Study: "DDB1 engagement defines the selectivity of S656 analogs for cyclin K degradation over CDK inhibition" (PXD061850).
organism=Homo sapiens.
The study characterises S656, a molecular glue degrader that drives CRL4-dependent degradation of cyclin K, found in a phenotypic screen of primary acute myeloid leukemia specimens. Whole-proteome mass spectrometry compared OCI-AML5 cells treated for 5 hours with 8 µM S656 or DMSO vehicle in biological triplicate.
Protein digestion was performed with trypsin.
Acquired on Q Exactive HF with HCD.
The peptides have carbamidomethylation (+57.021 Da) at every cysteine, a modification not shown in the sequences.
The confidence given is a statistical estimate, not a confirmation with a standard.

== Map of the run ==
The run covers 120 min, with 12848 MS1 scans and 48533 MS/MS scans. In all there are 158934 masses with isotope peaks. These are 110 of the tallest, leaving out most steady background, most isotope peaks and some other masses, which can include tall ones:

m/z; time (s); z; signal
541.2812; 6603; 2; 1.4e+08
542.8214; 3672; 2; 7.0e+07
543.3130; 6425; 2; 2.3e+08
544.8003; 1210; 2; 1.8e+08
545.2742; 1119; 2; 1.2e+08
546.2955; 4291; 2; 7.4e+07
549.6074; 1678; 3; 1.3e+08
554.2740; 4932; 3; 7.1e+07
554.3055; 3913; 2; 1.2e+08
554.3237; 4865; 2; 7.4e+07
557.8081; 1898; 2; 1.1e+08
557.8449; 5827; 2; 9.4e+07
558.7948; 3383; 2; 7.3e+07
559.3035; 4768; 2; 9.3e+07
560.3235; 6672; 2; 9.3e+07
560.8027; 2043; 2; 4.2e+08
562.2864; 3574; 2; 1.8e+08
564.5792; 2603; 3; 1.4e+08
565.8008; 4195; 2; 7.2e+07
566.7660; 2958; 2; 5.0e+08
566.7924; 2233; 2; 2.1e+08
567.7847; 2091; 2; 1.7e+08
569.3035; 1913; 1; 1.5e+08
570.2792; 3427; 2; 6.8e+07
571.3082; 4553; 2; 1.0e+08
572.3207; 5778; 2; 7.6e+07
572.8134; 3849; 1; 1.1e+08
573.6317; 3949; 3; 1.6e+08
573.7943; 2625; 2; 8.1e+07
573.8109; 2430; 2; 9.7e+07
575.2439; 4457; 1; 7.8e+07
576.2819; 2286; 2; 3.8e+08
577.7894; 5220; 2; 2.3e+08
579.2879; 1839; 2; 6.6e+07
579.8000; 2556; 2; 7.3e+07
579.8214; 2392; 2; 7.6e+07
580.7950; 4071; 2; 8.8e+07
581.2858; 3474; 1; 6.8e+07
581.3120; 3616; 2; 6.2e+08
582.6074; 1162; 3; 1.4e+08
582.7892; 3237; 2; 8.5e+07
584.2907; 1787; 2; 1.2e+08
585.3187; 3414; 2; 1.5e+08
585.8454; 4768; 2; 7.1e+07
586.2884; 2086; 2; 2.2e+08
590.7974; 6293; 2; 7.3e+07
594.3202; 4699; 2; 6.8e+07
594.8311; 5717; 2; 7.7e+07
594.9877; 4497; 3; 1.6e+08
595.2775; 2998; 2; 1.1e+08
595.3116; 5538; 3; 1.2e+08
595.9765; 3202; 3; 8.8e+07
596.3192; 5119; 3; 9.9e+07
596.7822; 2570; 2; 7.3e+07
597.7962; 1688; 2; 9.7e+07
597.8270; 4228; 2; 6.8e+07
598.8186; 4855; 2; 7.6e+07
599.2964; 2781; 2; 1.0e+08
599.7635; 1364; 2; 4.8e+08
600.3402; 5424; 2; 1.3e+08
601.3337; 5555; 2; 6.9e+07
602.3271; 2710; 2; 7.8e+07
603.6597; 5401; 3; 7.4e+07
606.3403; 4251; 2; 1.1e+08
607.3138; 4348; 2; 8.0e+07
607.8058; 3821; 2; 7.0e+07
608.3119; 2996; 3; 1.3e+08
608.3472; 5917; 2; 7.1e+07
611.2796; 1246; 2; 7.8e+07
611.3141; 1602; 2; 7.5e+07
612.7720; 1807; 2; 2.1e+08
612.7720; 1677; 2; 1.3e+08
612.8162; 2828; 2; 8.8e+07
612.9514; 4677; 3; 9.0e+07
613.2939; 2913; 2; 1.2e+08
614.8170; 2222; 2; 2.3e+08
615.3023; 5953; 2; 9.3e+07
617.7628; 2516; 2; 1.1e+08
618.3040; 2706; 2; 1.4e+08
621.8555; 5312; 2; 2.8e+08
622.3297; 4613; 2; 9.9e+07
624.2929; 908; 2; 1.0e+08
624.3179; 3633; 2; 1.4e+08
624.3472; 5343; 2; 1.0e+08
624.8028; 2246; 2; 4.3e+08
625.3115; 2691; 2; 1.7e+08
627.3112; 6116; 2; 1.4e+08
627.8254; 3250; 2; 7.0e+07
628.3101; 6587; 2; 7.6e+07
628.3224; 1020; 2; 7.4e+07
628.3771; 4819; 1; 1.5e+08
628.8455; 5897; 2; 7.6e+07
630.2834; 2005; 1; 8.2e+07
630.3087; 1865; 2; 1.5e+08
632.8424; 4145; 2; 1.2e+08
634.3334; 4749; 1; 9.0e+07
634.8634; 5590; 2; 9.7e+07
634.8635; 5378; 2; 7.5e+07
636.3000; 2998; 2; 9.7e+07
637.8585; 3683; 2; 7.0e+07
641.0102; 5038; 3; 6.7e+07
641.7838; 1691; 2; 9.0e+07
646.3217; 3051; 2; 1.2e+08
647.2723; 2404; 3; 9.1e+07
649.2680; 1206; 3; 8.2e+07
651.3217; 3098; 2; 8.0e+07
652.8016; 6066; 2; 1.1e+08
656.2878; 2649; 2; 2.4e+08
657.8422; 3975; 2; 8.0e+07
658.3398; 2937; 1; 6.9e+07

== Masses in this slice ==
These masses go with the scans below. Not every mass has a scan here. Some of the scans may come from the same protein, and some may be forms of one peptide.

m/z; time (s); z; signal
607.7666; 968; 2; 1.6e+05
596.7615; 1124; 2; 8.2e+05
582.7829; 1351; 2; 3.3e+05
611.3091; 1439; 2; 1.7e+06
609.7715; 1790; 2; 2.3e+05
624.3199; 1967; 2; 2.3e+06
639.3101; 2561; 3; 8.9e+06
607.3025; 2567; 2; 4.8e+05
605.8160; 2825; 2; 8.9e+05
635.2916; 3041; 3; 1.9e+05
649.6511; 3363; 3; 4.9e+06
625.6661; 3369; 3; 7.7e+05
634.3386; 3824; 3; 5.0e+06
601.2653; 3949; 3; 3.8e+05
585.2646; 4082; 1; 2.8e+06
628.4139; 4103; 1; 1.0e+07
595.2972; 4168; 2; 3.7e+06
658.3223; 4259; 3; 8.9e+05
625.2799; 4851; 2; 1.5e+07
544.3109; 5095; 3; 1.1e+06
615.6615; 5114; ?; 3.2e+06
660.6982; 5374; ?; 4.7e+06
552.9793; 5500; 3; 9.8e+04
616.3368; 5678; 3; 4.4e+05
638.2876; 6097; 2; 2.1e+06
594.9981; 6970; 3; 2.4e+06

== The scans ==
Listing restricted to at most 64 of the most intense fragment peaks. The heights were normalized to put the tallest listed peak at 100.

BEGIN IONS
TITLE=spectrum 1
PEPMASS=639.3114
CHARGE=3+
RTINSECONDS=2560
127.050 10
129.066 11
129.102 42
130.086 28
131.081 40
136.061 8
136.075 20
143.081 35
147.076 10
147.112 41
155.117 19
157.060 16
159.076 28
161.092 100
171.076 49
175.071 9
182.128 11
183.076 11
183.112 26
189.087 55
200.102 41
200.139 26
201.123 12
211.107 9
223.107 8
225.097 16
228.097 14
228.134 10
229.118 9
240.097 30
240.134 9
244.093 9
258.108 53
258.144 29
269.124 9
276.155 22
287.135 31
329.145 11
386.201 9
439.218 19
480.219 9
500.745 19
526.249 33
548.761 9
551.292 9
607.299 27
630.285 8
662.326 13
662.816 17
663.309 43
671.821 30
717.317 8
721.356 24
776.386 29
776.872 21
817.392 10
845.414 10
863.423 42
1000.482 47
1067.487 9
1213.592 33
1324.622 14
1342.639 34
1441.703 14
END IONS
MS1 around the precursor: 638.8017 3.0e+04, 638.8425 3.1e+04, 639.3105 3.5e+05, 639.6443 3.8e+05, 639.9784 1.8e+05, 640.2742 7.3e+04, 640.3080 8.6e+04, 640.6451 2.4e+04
Interpretation: TSSAQVEGGVHSLHSYEK 99%
Peak annotations: [(161.092, "a2"), (189.087, "b2"), (258.108, "b3-H2O"), (171.076, "b2-H2O"), (1000.482, "y8"), (663.309, "y5"), (129.102, "y1-H2O"), (863.423, "y7"), (147.112, "y1"), (200.102, "AQ internal"), (131.081, "SA-CO internal"), (1342.639, "y12"), (1213.592, "y11"), (526.249, "y4"), (287.135, "SAQ internal"), (671.821, "y12++"), (258.144, "y2-H2O"), (776.386, "y6"), (159.076, "SA internal"), (130.086, "y1-NH3"), (607.299, "y11++"), (183.112, "SL-H2O internal"), (200.139, "QV-CO internal"), (721.356, "y13++"), (276.155, "y2"), (776.872, "y14-NH3++"), (136.075, "imm(Y)"), (500.745, "y8++"), (439.218, "y3"), (662.816, "y12-H2O++"), (157.060, "SS-H2O internal"), (225.097, "HS internal"), (1441.703, "y13"), (1324.622, "y12-H2O"), (201.123, "SL internal"), (329.145, "b4-H2O"), (228.134, "QV internal"), (845.414, "y7-H2O"), (147.076, "SS-CO internal"), (229.118, "VE internal"), (175.071, "SS internal"), (211.107, "y3-H2O++"), (269.124, "SAQ-H2O internal"), (386.201, "SAQV internal"), (244.093, "EGG internal")]

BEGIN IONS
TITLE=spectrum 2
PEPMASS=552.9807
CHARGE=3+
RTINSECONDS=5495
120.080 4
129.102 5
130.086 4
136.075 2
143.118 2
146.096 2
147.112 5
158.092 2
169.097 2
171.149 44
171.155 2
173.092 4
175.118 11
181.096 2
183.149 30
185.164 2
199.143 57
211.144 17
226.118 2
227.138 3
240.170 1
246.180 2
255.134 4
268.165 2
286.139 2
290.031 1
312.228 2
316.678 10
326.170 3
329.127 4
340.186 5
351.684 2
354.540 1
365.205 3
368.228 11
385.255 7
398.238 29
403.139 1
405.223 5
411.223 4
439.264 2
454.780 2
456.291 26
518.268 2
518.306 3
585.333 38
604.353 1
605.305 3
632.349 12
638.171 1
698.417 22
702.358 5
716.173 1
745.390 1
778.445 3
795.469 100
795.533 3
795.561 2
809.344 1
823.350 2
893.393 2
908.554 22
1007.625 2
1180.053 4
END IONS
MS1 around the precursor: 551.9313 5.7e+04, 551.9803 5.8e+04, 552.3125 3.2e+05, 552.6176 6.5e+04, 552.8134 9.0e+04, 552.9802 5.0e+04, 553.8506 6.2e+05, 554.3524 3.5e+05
Interpretation: [Delta:H(2)C(2)]-LQHINPLLPACLNK 40%
Peak annotations: [(632.349, "b5"), (316.678, "b5++"), (702.358, "y6"), (147.112, "y1"), (129.102, "y1-H2O"), (405.223, "b3"), (130.086, "y1-NH3"), (365.205, "b6++"), (518.306, "b4"), (605.305, "y5"), (268.165, "b2"), (351.684, "y6++"), (240.170, "a2"), (604.353, "a5")]

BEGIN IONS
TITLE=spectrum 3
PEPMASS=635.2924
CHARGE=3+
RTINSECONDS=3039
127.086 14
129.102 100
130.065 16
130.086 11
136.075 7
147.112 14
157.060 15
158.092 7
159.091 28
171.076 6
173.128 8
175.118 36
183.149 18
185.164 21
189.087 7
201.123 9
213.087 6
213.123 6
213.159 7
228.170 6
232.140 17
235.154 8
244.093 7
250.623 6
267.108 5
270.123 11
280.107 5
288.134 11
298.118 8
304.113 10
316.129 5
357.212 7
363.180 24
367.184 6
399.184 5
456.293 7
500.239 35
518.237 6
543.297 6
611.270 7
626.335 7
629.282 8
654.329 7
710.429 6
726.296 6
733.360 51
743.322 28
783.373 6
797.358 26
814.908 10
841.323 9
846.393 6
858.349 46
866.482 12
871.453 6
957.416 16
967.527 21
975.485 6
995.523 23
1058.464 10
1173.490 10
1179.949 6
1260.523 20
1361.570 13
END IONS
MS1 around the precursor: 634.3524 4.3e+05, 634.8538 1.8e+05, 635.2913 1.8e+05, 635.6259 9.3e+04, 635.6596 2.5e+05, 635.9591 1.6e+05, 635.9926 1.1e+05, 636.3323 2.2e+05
Interpretation: KVEWTSDTVDNEHMGR 99%
Peak annotations: [(858.349, "y7"), (175.118, "y1"), (500.239, "y4"), (159.091, "imm(W)"), (743.322, "y6"), (363.180, "y3"), (1260.523, "y11"), (232.140, "y2"), (957.416, "y8"), (1361.570, "y12"), (1058.464, "y9"), (1173.490, "y10"), (304.113, "TSD internal"), (841.323, "y7-NH3"), (629.282, "y5"), (357.212, "b3"), (611.270, "y5-H2O"), (158.092, "y1-NH3"), (228.170, "b2"), (846.393, "b7"), (726.296, "y6-NH3"), (250.623, "y4++")]
Probable co-eluting peptide: VLSRPNAQELPSM[Oxidation]YQR (3+), giving b2 213.159, b4 456.293, y6 797.358, b8 866.482, b9 995.523

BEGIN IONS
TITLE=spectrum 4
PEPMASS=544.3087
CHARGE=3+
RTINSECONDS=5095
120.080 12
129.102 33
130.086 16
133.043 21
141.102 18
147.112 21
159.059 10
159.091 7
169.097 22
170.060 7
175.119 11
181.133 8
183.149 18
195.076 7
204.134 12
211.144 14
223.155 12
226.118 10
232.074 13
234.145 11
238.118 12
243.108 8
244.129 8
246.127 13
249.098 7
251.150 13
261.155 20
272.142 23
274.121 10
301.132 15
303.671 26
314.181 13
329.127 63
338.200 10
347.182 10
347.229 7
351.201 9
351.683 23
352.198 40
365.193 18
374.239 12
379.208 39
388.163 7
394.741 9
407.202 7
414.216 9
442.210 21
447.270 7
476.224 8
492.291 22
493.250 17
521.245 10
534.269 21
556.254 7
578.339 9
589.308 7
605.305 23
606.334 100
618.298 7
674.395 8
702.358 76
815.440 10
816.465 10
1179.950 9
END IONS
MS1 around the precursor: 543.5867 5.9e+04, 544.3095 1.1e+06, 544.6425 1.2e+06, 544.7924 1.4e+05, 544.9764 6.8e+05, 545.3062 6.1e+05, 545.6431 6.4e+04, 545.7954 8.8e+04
Interpretation: LQHINPLLPACLNK 99%
Peak annotations: [(606.334, "b5"), (702.358, "y6"), (329.127, "PAC internal"), (352.198, "b6++"), (379.208, "b3"), (129.102, "y1-H2O"), (303.671, "b5++"), (605.305, "y5"), (351.683, "y6++"), (492.291, "b4"), (169.097, "PA internal"), (534.269, "y4"), (147.112, "y1"), (442.210, "LPAC internal"), (133.043, "imm(C(cam))"), (261.155, "y2"), (365.193, "HIN internal"), (141.102, "PA-CO internal"), (183.149, "PL-CO internal"), (493.250, "QHIN internal"), (130.086, "y1-NH3"), (211.144, "PL internal"), (246.127, "CL-CO internal"), (232.074, "AC internal"), (251.150, "HI internal"), (223.155, "HI-CO internal"), (374.239, "y3"), (815.440, "y7"), (274.121, "CL internal"), (816.465, "b7"), (578.339, "a5"), (244.129, "y2-NH3"), (388.163, "CLN internal"), (589.308, "b5-NH3"), (556.254, "PACLN internal")]

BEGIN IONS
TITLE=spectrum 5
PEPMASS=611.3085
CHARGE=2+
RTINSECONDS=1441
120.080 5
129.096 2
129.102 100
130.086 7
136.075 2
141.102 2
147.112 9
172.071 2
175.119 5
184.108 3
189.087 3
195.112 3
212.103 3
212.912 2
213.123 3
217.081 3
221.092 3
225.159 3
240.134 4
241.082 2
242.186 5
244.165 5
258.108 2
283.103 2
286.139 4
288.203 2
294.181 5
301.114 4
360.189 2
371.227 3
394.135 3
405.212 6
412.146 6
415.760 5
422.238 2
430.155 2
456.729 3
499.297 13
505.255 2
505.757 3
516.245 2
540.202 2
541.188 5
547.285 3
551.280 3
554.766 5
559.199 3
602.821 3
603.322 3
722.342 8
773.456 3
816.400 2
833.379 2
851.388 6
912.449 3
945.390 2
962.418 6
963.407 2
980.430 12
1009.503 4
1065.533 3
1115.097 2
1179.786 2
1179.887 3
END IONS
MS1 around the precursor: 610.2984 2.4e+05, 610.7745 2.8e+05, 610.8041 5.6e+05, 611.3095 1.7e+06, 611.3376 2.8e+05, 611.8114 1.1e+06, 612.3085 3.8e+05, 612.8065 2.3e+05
Interpretation: LKEEGNEQFK 99%
Peak annotations: [(129.102, "y1-H2O"), (980.430, "y8"), (147.112, "y1"), (722.342, "y6"), (130.086, "y1-NH3"), (851.388, "y7"), (962.418, "y8-H2O"), (405.212, "y3-NH3"), (554.766, "y9++"), (120.080, "imm(F)"), (294.181, "y2"), (242.186, "b2"), (301.114, "EGN internal"), (551.280, "y4"), (225.159, "b2-NH3"), (371.227, "b3"), (833.379, "y7-H2O"), (430.155, "EEGN internal"), (963.407, "y8-NH3"), (283.103, "EGN-H2O internal"), (422.238, "y3")]

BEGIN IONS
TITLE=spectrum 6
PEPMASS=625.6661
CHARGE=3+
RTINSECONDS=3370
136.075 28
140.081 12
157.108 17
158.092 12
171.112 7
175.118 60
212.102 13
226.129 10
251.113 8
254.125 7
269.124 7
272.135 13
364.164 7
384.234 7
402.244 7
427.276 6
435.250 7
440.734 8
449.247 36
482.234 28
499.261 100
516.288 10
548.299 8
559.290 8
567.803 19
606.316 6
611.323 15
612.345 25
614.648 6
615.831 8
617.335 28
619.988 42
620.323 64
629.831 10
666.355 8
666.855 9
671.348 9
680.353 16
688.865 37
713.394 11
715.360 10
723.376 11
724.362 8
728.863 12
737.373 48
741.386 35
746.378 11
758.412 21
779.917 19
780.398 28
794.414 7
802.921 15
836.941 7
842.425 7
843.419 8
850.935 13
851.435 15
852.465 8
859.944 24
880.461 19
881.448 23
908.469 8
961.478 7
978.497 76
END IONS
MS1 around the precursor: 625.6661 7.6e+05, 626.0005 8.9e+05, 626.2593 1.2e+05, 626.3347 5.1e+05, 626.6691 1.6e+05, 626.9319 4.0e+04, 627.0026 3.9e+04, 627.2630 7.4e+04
Interpretation: RNLDIERPTYTNLNR 99%
Peak annotations: [(499.261, "b4"), (978.497, "y8"), (620.323, "precursor-NH3+++ isotope"), (175.118, "y1"), (737.373, "b12++"), (619.988, "precursor-NH3+++"), (688.865, "y11++"), (449.247, "b7++"), (741.386, "b6"), (617.335, "y5"), (780.398, "y6"), (482.234, "b4-NH3"), (136.075, "imm(Y)"), (612.345, "b5"), (859.944, "y14++"), (881.448, "y7"), (880.461, "b7-NH3"), (567.803, "y9++"), (157.108, "y1-H2O"), (680.353, "b11++"), (851.435, "y14-NH3++"), (802.921, "y13++"), (272.135, "y2-NH3"), (850.935, "b14++"), (158.092, "y1-NH3"), (728.863, "b12-NH3++"), (746.378, "y12++"), (723.376, "b6-H2O"), (713.394, "a6"), (629.831, "b10++"), (516.288, "y4"), (671.348, "b11-H2O++"), (548.299, "b9++"), (724.362, "b6-NH3"), (559.290, "y9-NH3++"), (440.734, "b7-NH3++"), (384.234, "b3"), (961.478, "y8-NH3"), (254.125, "b2-NH3"), (402.244, "y3"), (794.414, "y13-NH3++"), (842.425, "b14-NH3++")]

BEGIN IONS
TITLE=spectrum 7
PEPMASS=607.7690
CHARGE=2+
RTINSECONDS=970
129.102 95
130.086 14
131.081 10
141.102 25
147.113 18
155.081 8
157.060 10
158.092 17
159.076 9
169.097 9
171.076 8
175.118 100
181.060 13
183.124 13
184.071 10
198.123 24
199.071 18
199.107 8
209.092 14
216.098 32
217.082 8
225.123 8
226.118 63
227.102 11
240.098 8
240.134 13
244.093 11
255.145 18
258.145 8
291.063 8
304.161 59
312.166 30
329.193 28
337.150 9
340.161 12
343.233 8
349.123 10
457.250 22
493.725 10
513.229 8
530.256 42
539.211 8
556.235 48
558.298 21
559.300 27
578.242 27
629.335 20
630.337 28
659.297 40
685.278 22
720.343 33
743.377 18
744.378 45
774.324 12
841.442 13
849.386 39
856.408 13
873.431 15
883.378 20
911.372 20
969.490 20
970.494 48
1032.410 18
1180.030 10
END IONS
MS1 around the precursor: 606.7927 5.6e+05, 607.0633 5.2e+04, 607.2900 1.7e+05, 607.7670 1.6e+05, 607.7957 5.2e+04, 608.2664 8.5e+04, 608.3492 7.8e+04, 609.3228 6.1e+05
Interpretation: [Delta:H(2)C(2)]-REEDEPEER 85%
Peak annotations: [(175.118, "y1"), (304.161, "y2"), (556.235, "b4"), (530.256, "y4"), (659.297, "y5"), (312.166, "b2"), (685.278, "b5"), (911.372, "b7"), (883.378, "a7"), (1032.410, "y8"), (158.092, "y1-NH3"), (183.124, "b1"), (774.324, "y6"), (539.211, "b4-NH3"), (513.229, "y4-NH3")]

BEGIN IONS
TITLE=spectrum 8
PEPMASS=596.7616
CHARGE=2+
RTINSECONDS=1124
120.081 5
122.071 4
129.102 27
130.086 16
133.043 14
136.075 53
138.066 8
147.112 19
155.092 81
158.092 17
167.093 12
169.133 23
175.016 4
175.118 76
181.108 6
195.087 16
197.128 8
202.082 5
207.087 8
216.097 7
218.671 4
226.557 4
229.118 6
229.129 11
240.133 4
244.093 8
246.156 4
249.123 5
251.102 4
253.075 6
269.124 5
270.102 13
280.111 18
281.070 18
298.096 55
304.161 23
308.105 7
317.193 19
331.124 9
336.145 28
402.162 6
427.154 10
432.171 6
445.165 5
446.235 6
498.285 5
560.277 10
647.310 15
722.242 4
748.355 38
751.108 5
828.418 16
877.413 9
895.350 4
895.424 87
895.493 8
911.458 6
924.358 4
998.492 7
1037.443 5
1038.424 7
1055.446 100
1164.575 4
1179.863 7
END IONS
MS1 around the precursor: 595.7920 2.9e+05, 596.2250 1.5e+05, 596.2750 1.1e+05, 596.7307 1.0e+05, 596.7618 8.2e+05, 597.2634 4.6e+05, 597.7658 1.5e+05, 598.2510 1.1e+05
Interpretation: HCFTSNEAAR 99%
Peak annotations: [(1055.446, "y9"), (895.424, "y8"), (175.118, "y1"), (298.096, "b2"), (748.355, "y7"), (317.193, "y3"), (280.111, "CF-CO internal"), (158.092, "y1-NH3"), (647.310, "y6"), (133.043, "imm(C(cam))"), (270.102, "a2"), (229.129, "y2-NH3"), (560.277, "y5"), (427.154, "b3-H2O"), (331.124, "SNE internal"), (877.413, "y8-H2O"), (244.093, "NE internal"), (216.097, "NE-CO internal"), (1038.424, "y9-NH3"), (308.105, "CF internal"), (402.162, "SNEA internal"), (446.235, "y4"), (432.171, "TSNE internal"), (249.123, "FT internal"), (202.082, "SN internal"), (445.165, "b3"), (1037.443, "y9-H2O"), (120.081, "imm(F)"), (246.156, "y2")]

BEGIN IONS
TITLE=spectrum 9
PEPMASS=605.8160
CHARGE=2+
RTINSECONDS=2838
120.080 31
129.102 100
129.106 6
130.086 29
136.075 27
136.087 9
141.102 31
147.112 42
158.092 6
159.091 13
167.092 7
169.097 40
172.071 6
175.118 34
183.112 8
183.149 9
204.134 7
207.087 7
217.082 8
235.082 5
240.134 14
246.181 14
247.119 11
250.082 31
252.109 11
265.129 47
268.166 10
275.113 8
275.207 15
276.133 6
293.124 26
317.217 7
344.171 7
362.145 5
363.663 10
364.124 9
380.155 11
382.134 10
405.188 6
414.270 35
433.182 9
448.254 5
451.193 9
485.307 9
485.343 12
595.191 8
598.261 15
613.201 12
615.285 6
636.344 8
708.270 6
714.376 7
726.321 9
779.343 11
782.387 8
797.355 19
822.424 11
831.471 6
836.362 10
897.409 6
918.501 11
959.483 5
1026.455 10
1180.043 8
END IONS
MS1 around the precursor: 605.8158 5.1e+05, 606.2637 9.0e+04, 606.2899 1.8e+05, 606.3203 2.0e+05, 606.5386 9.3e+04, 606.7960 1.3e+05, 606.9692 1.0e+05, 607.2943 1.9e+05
Interpretation: [Delta:H(2)C(2)]-EHSAFQAPAVK 80%
Peak annotations: [(129.102, "y1-H2O"), (265.129, "a2"), (147.112, "y1"), (414.270, "y4"), (120.080, "imm(F)"), (130.086, "y1-NH3"), (293.124, "b2"), (797.355, "b7"), (598.261, "b5"), (246.181, "y2"), (240.134, "APA internal"), (779.343, "b7-H2O"), (380.155, "b3"), (918.501, "y9"), (268.166, "PAV internal"), (363.663, "b6++"), (726.321, "b6"), (433.182, "b4-H2O"), (451.193, "b4"), (485.307, "y5"), (275.113, "b2-H2O"), (317.217, "y3"), (831.471, "y8"), (362.145, "b3-H2O")]

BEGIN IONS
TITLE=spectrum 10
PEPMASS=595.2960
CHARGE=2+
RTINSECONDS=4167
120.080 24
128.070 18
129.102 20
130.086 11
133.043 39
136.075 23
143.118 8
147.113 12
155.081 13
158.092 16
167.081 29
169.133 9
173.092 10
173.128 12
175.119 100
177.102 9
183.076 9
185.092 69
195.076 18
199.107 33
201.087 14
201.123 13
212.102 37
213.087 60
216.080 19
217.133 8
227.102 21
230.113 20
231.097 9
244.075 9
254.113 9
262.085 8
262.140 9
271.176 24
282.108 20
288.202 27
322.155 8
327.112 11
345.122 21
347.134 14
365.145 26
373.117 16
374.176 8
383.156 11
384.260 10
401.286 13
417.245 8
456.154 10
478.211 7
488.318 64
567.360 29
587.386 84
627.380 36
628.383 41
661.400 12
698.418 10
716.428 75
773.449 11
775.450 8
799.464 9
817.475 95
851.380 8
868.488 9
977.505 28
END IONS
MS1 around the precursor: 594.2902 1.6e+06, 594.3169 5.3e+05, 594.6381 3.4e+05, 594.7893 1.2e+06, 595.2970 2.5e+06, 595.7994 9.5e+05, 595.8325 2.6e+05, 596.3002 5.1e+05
Interpretation: [Delta:H(2)C(2)]-EGCTEVSLLR 90%
Peak annotations: [(175.119, "y1"), (817.475, "y7"), (587.386, "y5"), (716.428, "y6"), (185.092, "a2"), (488.318, "y4"), (213.087, "b2"), (133.043, "imm(C(cam))"), (977.505, "y8"), (288.202, "y2"), (271.176, "y2-NH3"), (345.122, "a3"), (195.076, "b2-H2O"), (128.070, "a1"), (158.092, "y1-NH3"), (373.117, "b3"), (201.123, "SL internal"), (401.286, "y3"), (173.128, "SL-CO internal"), (456.154, "b4-H2O"), (698.418, "y6-H2O"), (384.260, "y3-NH3"), (231.097, "TE internal"), (799.464, "y7-H2O"), (244.075, "CT-H2O internal"), (262.085, "CT internal")]

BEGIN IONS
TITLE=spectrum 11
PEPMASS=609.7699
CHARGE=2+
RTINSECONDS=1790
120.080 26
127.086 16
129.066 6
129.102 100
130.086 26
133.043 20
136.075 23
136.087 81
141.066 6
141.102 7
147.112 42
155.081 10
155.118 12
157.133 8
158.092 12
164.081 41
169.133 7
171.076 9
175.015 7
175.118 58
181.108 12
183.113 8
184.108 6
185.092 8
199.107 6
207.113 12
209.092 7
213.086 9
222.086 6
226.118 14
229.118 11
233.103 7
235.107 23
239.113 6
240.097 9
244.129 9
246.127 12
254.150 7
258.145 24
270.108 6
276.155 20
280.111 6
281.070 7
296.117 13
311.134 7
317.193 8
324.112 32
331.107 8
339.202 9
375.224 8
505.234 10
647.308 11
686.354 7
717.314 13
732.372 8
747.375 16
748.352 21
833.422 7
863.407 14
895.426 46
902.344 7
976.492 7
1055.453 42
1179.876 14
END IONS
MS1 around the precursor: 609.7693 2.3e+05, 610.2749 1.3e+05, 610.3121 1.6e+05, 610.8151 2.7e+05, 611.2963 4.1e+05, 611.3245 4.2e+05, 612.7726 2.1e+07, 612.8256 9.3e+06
Against scan 8, the neutral mass is about 26.02 Da heavier. Shared peaks include scan 8's y1, y3, y6, y7, y8 and y9. Moved by the same mass: scan 8's b2 to 324.112.
Interpretation: [Delta:H(2)C(2)]-HCFTSNEAAR 85%
Peak annotations: [(136.087, "a1"), (175.118, "y1"), (895.426, "y8"), (1055.453, "y9"), (164.081, "b1"), (324.112, "b2"), (120.080, "imm(F)"), (748.352, "y7"), (133.043, "imm(C(cam))"), (296.117, "a2"), (158.092, "y1-NH3"), (647.308, "y6"), (317.193, "y3"), (902.344, "b7")]

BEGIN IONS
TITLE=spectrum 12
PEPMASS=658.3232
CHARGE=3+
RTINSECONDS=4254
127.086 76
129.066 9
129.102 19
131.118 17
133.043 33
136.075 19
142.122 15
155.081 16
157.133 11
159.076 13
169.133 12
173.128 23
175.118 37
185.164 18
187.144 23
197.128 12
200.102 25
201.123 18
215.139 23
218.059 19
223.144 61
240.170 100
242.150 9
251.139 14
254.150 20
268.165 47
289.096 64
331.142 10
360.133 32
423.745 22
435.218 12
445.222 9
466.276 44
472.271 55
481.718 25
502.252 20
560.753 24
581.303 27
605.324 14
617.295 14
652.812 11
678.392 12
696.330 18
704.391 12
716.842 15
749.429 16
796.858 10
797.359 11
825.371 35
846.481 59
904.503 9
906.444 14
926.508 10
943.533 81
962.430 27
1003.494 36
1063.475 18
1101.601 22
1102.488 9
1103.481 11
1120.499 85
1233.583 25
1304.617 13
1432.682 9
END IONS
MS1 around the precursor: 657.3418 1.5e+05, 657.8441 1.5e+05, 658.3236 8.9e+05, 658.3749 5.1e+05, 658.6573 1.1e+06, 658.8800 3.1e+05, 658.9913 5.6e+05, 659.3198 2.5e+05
Interpretation: [Delta:H(2)C(2)]-QLLCGAAIGTHEDDKYR 85%
Peak annotations: [(240.170, "a2"), (1120.499, "y9"), (127.086, "a1"), (289.096, "CGA internal"), (268.165, "b2"), (466.276, "y3"), (175.118, "y1"), (825.371, "y6"), (133.043, "imm(C(cam))"), (360.133, "CGAA internal"), (581.303, "y4"), (962.430, "y7"), (481.718, "y7++"), (200.102, "GAA internal"), (1233.583, "y10"), (560.753, "y9++"), (136.075, "imm(Y)"), (218.059, "CG internal"), (696.330, "y5"), (1063.475, "y8"), (155.081, "b1"), (716.842, "y13++"), (251.139, "b2-NH3"), (617.295, "y10++"), (1304.617, "y11"), (159.076, "GT internal"), (797.359, "y14++ isotope"), (1103.481, "y9-NH3"), (652.812, "y11++"), (331.142, "LCG internal"), (796.858, "y14++"), (129.066, "GA internal"), (1432.682, "y13"), (242.150, "AIG internal"), (1102.488, "y9-H2O")]

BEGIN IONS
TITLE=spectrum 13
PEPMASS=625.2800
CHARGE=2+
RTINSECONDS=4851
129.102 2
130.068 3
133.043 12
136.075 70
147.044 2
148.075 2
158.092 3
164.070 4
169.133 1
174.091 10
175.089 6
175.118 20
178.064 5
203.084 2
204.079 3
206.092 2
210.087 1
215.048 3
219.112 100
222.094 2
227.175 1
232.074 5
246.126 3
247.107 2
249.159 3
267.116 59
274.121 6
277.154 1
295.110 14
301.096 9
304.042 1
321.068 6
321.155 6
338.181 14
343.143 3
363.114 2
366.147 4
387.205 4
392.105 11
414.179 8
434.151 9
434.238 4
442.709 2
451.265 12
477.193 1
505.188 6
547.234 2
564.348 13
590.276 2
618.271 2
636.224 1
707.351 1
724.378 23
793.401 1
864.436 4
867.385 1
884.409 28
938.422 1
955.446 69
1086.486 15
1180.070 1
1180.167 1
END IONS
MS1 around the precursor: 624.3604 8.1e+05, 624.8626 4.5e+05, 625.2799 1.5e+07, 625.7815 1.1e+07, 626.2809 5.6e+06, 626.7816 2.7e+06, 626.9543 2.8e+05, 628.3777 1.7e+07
Interpretation: YMACCLLYR 99%
Peak annotations: [(136.075, "imm(Y)"), (955.446, "y7"), (267.116, "a2"), (884.409, "y6"), (724.378, "y5"), (175.118, "y1"), (1086.486, "y8"), (295.110, "b2"), (338.181, "y2"), (564.348, "y4"), (133.043, "imm(C(cam))"), (451.265, "y3"), (392.105, "ACC internal"), (434.151, "CCL internal"), (321.068, "CC internal"), (505.188, "ACCL internal"), (274.121, "CL internal"), (321.155, "y2-NH3"), (175.089, "MA-CO internal"), (232.074, "AC internal"), (434.238, "y3-NH3"), (387.205, "CLL internal"), (366.147, "b3"), (246.126, "CL-CO internal"), (249.159, "LY-CO internal"), (204.079, "AC-CO internal"), (158.092, "y1-NH3"), (547.234, "CCLL internal"), (363.114, "MAC internal"), (203.084, "MA internal"), (442.709, "y6++"), (867.385, "y6-NH3"), (707.351, "y5-NH3"), (277.154, "LY internal"), (938.422, "y7-NH3"), (227.175, "LL internal")]

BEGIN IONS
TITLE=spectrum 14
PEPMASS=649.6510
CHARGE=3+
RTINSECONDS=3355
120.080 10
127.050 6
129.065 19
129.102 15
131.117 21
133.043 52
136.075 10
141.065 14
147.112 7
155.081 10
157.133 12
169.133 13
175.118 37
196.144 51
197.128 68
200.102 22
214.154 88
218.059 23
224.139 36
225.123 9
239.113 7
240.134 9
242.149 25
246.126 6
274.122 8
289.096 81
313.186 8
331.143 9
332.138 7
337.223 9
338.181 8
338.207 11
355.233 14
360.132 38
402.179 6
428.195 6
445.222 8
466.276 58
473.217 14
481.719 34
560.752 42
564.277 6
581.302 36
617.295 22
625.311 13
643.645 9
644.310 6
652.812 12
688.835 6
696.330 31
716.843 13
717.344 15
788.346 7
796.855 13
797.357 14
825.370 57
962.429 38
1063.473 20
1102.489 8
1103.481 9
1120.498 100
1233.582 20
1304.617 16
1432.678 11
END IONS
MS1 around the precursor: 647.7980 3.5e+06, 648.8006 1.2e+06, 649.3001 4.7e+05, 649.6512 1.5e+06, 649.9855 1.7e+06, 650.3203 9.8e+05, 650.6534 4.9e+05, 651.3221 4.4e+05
Relative to scan 12, the neutral mass is about 26.02 Da lighter. The peaks in common include that scan's y9++, y10, y10++, y11, y11++, y13, y13++ and y14++. Shifted by that mass: scan 12's b2 to 242.149.
Interpretation: QLLCGAAIGTHEDDKYR 99%
Peak annotations: [(1120.498, "y9"), (214.154, "a2"), (289.096, "CGA internal"), (466.276, "y3"), (825.370, "y6"), (133.043, "imm(C(cam))"), (560.752, "y9++"), (360.132, "CGAA internal"), (962.429, "y7"), (175.118, "y1"), (581.302, "y4"), (224.139, "b2-H2O"), (481.719, "y7++"), (696.330, "y5"), (242.149, "b2"), (218.059, "CG internal"), (617.295, "y10++"), (200.102, "GAA internal"), (1063.473, "y8"), (1233.582, "y10"), (129.065, "GA internal"), (1304.617, "y11"), (717.344, "y13++ isotope"), (797.357, "y14++ isotope"), (355.233, "b3"), (716.843, "y13++"), (796.855, "y14++"), (625.311, "b6-H2O"), (652.812, "y11++"), (338.207, "b3-NH3"), (1432.678, "y13"), (136.075, "imm(Y)"), (1103.481, "y9-NH3"), (331.143, "LCG internal"), (337.223, "b3-H2O"), (225.123, "b2-NH3"), (643.645, "precursor-H2O+++"), (338.181, "y2"), (274.122, "LC internal"), (313.186, "GAAI internal"), (1102.489, "y9-H2O"), (788.346, "y14-NH3++"), (239.113, "TH internal"), (246.126, "LC-CO internal"), (402.179, "LCGA internal"), (564.277, "y4-NH3")]

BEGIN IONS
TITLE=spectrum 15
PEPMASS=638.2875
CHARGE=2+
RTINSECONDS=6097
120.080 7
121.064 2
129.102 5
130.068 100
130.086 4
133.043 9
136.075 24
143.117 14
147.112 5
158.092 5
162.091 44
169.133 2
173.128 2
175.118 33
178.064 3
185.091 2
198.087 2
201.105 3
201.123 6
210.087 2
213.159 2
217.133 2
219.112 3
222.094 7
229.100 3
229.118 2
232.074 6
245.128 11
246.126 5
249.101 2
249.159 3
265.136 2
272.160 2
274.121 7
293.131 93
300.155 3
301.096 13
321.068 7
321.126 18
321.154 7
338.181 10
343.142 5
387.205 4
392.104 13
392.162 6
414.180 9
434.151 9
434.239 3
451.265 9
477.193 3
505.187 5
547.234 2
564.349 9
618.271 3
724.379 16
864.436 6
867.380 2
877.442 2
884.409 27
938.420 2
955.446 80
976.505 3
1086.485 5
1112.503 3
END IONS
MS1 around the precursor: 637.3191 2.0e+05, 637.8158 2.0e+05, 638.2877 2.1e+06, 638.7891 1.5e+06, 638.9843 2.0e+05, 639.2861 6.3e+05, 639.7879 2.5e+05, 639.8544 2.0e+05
Compared with scan 13, the neutral mass is about 26.02 Da heavier. Recurring here: scan 13's y1, y2, y3, y4, y5, y6, y7 and y8. Shifted by that mass: that scan's b2 to 321.126, b3 to 392.162.
Interpretation: [Delta:H(2)C(2)]-YMACCLLYR 85%
Peak annotations: [(293.131, "a2"), (955.446, "y7"), (162.091, "a1"), (175.118, "y1"), (884.409, "y6"), (136.075, "imm(Y)"), (321.126, "b2"), (724.379, "y5"), (392.104, "ACC internal"), (338.181, "y2"), (434.151, "CCL internal"), (133.043, "imm(C(cam))"), (564.349, "y4"), (451.265, "y3"), (321.154, "y2-NH3"), (321.068, "CC internal"), (274.121, "CL internal"), (392.162, "b3"), (232.074, "AC internal"), (505.187, "ACCL internal"), (158.092, "y1-NH3"), (246.126, "CL-CO internal"), (1086.485, "y8"), (387.205, "CLL internal"), (434.239, "y3-NH3"), (867.380, "y6-NH3"), (938.420, "y7-NH3"), (547.234, "CCLL internal")]

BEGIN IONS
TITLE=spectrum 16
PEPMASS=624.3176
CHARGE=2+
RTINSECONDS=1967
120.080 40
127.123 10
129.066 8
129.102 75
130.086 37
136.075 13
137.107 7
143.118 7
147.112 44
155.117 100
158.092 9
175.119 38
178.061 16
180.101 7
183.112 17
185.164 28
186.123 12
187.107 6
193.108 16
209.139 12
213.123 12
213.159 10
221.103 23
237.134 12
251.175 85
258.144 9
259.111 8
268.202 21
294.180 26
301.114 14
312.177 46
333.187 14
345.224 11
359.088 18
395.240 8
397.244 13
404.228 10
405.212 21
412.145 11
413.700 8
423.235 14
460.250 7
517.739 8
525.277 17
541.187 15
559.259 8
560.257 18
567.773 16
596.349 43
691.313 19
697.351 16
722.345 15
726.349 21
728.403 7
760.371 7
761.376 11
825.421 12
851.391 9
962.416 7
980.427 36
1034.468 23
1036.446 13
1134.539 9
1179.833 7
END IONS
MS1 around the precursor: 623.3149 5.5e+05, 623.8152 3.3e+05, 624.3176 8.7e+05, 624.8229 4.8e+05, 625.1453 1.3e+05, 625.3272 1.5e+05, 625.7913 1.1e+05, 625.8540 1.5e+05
Interpretation: no peptide assigned

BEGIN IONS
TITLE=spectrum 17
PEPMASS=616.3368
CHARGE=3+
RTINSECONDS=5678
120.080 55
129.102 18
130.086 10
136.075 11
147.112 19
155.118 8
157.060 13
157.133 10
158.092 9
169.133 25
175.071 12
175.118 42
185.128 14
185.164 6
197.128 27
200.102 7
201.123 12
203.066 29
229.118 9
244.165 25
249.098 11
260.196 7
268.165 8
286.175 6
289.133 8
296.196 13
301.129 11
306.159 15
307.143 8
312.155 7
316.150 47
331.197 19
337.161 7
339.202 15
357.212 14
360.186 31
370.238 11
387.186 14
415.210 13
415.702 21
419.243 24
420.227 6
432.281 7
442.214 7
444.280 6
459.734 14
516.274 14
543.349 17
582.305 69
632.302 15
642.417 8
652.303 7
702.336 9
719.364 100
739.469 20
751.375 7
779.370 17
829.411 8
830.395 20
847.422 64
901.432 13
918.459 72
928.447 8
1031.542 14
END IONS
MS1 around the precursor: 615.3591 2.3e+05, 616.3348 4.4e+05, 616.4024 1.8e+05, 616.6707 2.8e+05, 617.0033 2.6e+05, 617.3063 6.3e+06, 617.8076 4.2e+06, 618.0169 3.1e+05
Interpretation: [Delta:H(2)C(2)]-KYEQGFITDPVVLSPK 65%
Peak annotations: [(120.080, "imm(F)"), (244.165, "y2"), (419.243, "y8-NH3++"), (739.469, "y7"), (331.197, "y3"), (147.112, "y1"), (129.102, "y1-H2O"), (543.349, "y5"), (779.370, "b6"), (632.302, "b5"), (296.196, "PVV internal"), (370.238, "y7++"), (136.075, "imm(Y)"), (130.086, "y1-NH3"), (642.417, "y6"), (155.118, "b1"), (312.155, "DPV internal"), (751.375, "a6"), (444.280, "y4")]

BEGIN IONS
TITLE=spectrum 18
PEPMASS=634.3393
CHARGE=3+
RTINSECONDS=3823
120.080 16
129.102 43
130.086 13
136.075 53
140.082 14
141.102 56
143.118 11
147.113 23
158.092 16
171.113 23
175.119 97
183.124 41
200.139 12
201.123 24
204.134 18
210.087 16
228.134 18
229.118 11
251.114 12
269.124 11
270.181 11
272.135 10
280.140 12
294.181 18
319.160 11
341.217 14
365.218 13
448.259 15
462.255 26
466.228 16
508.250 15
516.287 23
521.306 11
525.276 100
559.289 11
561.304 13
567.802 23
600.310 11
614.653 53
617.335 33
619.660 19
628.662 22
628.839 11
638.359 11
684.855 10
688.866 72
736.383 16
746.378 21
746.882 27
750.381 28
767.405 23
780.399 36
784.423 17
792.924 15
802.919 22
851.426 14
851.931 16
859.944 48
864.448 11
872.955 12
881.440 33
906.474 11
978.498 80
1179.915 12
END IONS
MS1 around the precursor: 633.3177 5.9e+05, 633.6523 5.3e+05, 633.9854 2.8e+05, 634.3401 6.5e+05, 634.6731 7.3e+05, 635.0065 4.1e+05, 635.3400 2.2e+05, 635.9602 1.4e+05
Relative to scan 6, the neutral mass is about 26.02 Da heavier. Shared peaks include that scan's y6, y7, y8, y9++, y11++, y12++, y13++ and y14++. Moved by the same mass, divided by the ion's charge: that scan's b4 to 525.276, b5 to 638.359, b6 to 767.405, b7++ to 462.255, b9++ to 561.304.
Interpretation: [Delta:H(2)C(2)]-RNLDIERPTYTNLNR 90%
Peak annotations: [(525.276, "b4"), (175.119, "y1"), (978.498, "y8"), (688.866, "y11++"), (136.075, "imm(Y)"), (859.944, "y14++"), (183.124, "b1"), (780.399, "y6"), (617.335, "y5"), (881.440, "y7"), (750.381, "b12++"), (746.882, "y12++ isotope"), (462.255, "b7++"), (201.123, "LD-CO internal"), (567.802, "y9++"), (516.287, "y4"), (767.405, "b6"), (628.662, "precursor-NH3+++"), (802.919, "y13++"), (746.378, "y12++"), (228.134, "NL internal"), (851.931, "y14-NH3++ isotope"), (158.092, "y1-NH3"), (508.250, "b4-NH3"), (140.082, "b2-H2O++"), (851.426, "y14-NH3++"), (561.304, "b9++"), (280.140, "b2-NH3"), (200.139, "NL-CO internal"), (559.289, "y9-NH3++"), (638.359, "b5"), (600.310, "y5-NH3"), (229.118, "LD internal"), (906.474, "b7-NH3"), (272.135, "y2-NH3")]

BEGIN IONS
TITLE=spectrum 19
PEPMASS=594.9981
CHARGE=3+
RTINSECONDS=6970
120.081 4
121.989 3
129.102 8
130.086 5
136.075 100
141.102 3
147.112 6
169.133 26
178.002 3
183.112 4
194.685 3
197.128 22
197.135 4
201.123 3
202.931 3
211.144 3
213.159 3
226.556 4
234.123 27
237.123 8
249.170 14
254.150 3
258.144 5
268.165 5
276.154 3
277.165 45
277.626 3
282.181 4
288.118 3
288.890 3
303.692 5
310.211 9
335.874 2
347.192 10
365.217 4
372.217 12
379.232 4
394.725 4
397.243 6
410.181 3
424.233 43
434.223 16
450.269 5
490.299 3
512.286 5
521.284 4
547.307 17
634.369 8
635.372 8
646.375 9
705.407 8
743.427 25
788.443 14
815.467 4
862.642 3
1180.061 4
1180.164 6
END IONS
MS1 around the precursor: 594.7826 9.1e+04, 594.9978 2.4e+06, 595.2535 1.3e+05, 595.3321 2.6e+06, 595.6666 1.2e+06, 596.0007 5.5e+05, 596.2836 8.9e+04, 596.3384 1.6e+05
Interpretation: [Delta:H(2)C(2)]-IHFPLATYAPVISAEK 90%
Peak annotations: [(136.075, "imm(Y)"), (277.165, "b2"), (424.233, "b3"), (169.133, "PV-CO internal"), (743.427, "y7"), (197.128, "PV internal"), (547.307, "y5"), (434.223, "y4"), (788.443, "b7-H2O"), (249.170, "a2"), (372.217, "y7++"), (347.192, "y3"), (646.375, "y6"), (310.211, "PVI internal"), (634.369, "b5"), (705.407, "b6"), (129.102, "y1-H2O"), (147.112, "y1"), (397.243, "PVIS internal"), (258.144, "y2-H2O"), (130.086, "y1-NH3"), (268.165, "APV internal"), (394.725, "b7-H2O++"), (282.181, "PLA internal"), (183.112, "IS-H2O internal"), (521.284, "b4"), (120.081, "imm(F)"), (201.123, "IS internal"), (211.144, "PL internal"), (213.159, "VI internal"), (288.118, "SAE internal"), (276.154, "y2")]

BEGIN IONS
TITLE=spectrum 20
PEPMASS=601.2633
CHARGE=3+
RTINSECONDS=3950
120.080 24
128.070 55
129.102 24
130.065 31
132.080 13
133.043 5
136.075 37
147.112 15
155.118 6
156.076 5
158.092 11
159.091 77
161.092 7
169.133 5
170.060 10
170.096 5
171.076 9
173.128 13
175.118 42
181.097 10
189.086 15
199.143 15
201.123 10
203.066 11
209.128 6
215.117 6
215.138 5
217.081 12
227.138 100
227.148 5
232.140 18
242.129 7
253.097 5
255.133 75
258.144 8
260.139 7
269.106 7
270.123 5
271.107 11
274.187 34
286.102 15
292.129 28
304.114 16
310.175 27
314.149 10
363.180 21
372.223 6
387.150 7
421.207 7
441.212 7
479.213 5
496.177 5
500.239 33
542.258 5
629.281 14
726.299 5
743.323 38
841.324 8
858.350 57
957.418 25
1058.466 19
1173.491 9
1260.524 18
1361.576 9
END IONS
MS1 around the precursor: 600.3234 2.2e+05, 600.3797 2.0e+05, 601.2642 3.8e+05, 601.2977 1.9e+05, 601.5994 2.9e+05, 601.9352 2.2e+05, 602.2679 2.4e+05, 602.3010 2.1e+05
Against scan 3, the neutral mass is about 102.09 Da lighter. Shared peaks include that scan's y3, y4, y6, y7, y8, y9, y11 and y12.
Interpretation: [Delta:H(2)C(2)]-VEWTSDTVDNEHMGR 90%
Peak annotations: [(227.138, "a2"), (159.091, "imm(W)"), (255.133, "b2"), (858.350, "y7"), (175.118, "y1"), (743.323, "y6"), (500.239, "y4"), (957.418, "y8"), (363.180, "y3"), (1058.466, "y9"), (232.140, "y2"), (1260.524, "y11"), (304.114, "TSD internal"), (286.102, "TSD-H2O internal"), (189.086, "TS internal"), (173.128, "TV-CO internal"), (217.081, "DT internal"), (203.066, "SD internal"), (158.092, "y1-NH3"), (201.123, "TV internal"), (171.076, "TS-H2O internal"), (1361.576, "y12"), (841.324, "y7-NH3"), (269.106, "HM internal"), (441.212, "b3"), (161.092, "TS-CO internal"), (496.177, "DNEH internal"), (479.213, "y8++"), (542.258, "b4")]

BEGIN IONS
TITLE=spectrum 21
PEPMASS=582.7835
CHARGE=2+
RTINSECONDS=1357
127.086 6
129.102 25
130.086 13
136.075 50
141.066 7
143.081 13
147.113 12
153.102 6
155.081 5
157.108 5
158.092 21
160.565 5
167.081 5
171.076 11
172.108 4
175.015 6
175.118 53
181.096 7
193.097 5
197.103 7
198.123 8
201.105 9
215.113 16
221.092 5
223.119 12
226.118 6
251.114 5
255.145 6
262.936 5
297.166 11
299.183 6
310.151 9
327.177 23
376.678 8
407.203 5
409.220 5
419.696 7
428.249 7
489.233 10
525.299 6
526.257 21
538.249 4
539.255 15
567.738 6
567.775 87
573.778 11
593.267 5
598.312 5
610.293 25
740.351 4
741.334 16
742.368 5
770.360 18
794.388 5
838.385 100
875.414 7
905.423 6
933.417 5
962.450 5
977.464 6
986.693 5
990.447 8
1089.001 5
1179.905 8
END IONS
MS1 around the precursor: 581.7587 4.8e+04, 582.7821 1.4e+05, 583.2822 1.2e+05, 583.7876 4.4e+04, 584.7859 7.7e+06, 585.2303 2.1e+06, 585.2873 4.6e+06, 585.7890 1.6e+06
Interpretation: [Delta:H(2)C(2)]-SGRPMASGYGR 90%
Peak annotations: [(838.385, "y8"), (175.118, "y1"), (136.075, "imm(Y)"), (610.293, "y6"), (327.177, "b3"), (158.092, "y1-NH3"), (526.257, "y10++"), (770.360, "b8"), (741.334, "y7"), (215.113, "y2-NH3"), (539.255, "y5"), (143.081, "a2"), (573.778, "precursor-H2O++"), (171.076, "b2"), (489.233, "y9-NH3++"), (310.151, "b3-NH3"), (990.447, "b10"), (376.678, "b8-H2O++"), (419.696, "y8++"), (977.464, "y9-NH3"), (905.423, "a9"), (299.183, "a3"), (933.417, "b9"), (407.203, "b4-NH3"), (593.267, "y6-NH3"), (962.450, "a10"), (193.097, "GY-CO internal"), (157.108, "y1-H2O"), (742.368, "a8"), (221.092, "GY internal")]

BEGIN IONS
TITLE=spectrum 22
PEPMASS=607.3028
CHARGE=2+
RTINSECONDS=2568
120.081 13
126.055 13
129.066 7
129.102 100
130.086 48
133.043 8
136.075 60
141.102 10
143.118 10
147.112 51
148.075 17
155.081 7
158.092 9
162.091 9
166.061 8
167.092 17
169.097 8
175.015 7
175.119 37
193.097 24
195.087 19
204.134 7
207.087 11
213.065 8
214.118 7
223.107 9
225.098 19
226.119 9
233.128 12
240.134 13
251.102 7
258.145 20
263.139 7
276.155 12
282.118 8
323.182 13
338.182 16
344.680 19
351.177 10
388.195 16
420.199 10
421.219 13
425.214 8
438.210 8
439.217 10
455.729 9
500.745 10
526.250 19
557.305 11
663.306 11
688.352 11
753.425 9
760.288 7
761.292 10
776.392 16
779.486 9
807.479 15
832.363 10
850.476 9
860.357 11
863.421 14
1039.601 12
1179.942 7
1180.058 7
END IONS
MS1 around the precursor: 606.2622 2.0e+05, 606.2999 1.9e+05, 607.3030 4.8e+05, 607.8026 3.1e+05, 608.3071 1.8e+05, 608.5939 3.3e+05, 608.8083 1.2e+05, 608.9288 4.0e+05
Relative to scan 1, this peptide measures about 702.32 Da lighter. Recurring here: scan 1's y1, y2, y3, y4, y5, y6, y7 and y8++.
Interpretation: GGVHSLHSYEK 99%
Peak annotations: [(129.102, "y1-H2O"), (136.075, "imm(Y)"), (147.112, "y1"), (130.086, "y1-NH3"), (258.145, "y2-H2O"), (344.680, "b7++"), (526.250, "y4"), (776.392, "y6"), (338.182, "HSL internal"), (388.195, "b8++"), (863.421, "y7"), (323.182, "a4"), (276.155, "y2"), (688.352, "b7"), (663.306, "y5"), (500.745, "y8++"), (420.199, "b5-H2O"), (351.177, "b4"), (439.217, "y3"), (438.210, "b5"), (425.214, "SLHS internal"), (214.118, "b3")]

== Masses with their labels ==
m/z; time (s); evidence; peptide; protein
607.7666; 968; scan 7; [Delta:H(2)C(2)]-REEDEPEER; HNRNPUL2
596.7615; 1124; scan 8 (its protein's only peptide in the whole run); HCFTSNEAAR; THUMPD3 (rests on one peptide)
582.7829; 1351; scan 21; [Delta:H(2)C(2)]-SGRPMASGYGR; AKAP8L
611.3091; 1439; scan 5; LKEEGNEQFK; TTC1
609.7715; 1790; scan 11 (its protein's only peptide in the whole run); [Delta:H(2)C(2)]-HCFTSNEAAR; THUMPD3 (rests on one peptide)
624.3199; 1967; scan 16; unknown; -
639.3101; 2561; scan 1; TSSAQVEGGVHSLHSYEK; IMPDH2
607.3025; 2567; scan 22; GGVHSLHSYEK; IMPDH2
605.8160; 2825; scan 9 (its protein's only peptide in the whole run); [Delta:H(2)C(2)]-EHSAFQAPAVK (uncertain); TRAM1, if the peptide is right (rests on one peptide)
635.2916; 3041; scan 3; KVEWTSDTVDNEHMGR; PPP1R11
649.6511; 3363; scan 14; QLLCGAAIGTHEDDKYR; IMPDH2
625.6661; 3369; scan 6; RNLDIERPTYTNLNR; TUBA1A (or a close relative)
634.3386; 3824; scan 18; [Delta:H(2)C(2)]-RNLDIERPTYTNLNR; TUBA1A (or a close relative)
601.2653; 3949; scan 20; [Delta:H(2)C(2)]-VEWTSDTVDNEHMGR; PPP1R11
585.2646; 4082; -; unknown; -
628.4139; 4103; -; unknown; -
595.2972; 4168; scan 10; [Delta:H(2)C(2)]-EGCTEVSLLR; HNRNPUL2
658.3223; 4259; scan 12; [Delta:H(2)C(2)]-QLLCGAAIGTHEDDKYR; IMPDH2
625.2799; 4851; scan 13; YMACCLLYR; TUBA1A (or a close relative)
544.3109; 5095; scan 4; LQHINPLLPACLNK; MCMBP
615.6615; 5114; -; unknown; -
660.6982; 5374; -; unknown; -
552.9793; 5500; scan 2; [Delta:H(2)C(2)]-LQHINPLLPACLNK (only a guess); MCMBP, if the peptide is right
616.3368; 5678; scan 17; [Delta:H(2)C(2)]-KYEQGFITDPVVLSPK (uncertain); IMPDH2, if the peptide is right
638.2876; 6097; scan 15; [Delta:H(2)C(2)]-YMACCLLYR; TUBA1A (or a close relative)
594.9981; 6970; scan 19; [Delta:H(2)C(2)]-IHFPLATYAPVISAEK; TUBA1A (or a close relative)

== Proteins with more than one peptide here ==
- Scans 1, 12, 14 and 22: 3 peptides of Inosine-5'-monophosphate dehydrogenase 2 (IMPDH2, P12268). These scans cover residues 243-259 and 494-511 of its 514 residues. Scan 17 may belong here too.
- Scans 3 and 20: 2 peptides of E3 ubiquitin-protein ligase PPP1R11 (PPP1R11, O60927). These scans cover residues 40-55 of its 126 residues.
- Scans 6, 13, 15, 18 and 19: 3 peptides of Tubulin alpha-1A chain (TUBA1A, Q71U36). These scans cover residues 215-229, 265-280 and 312-320 of its 451 residues. Each could also come from a close relative.
- Scans 7 and 10: 2 peptides of Heterogeneous nuclear ribonucleoprotein U-like protein 2 (HNRNPUL2, Q1KMD3). These scans cover residues 152-160 and 306-315 of its 747 residues.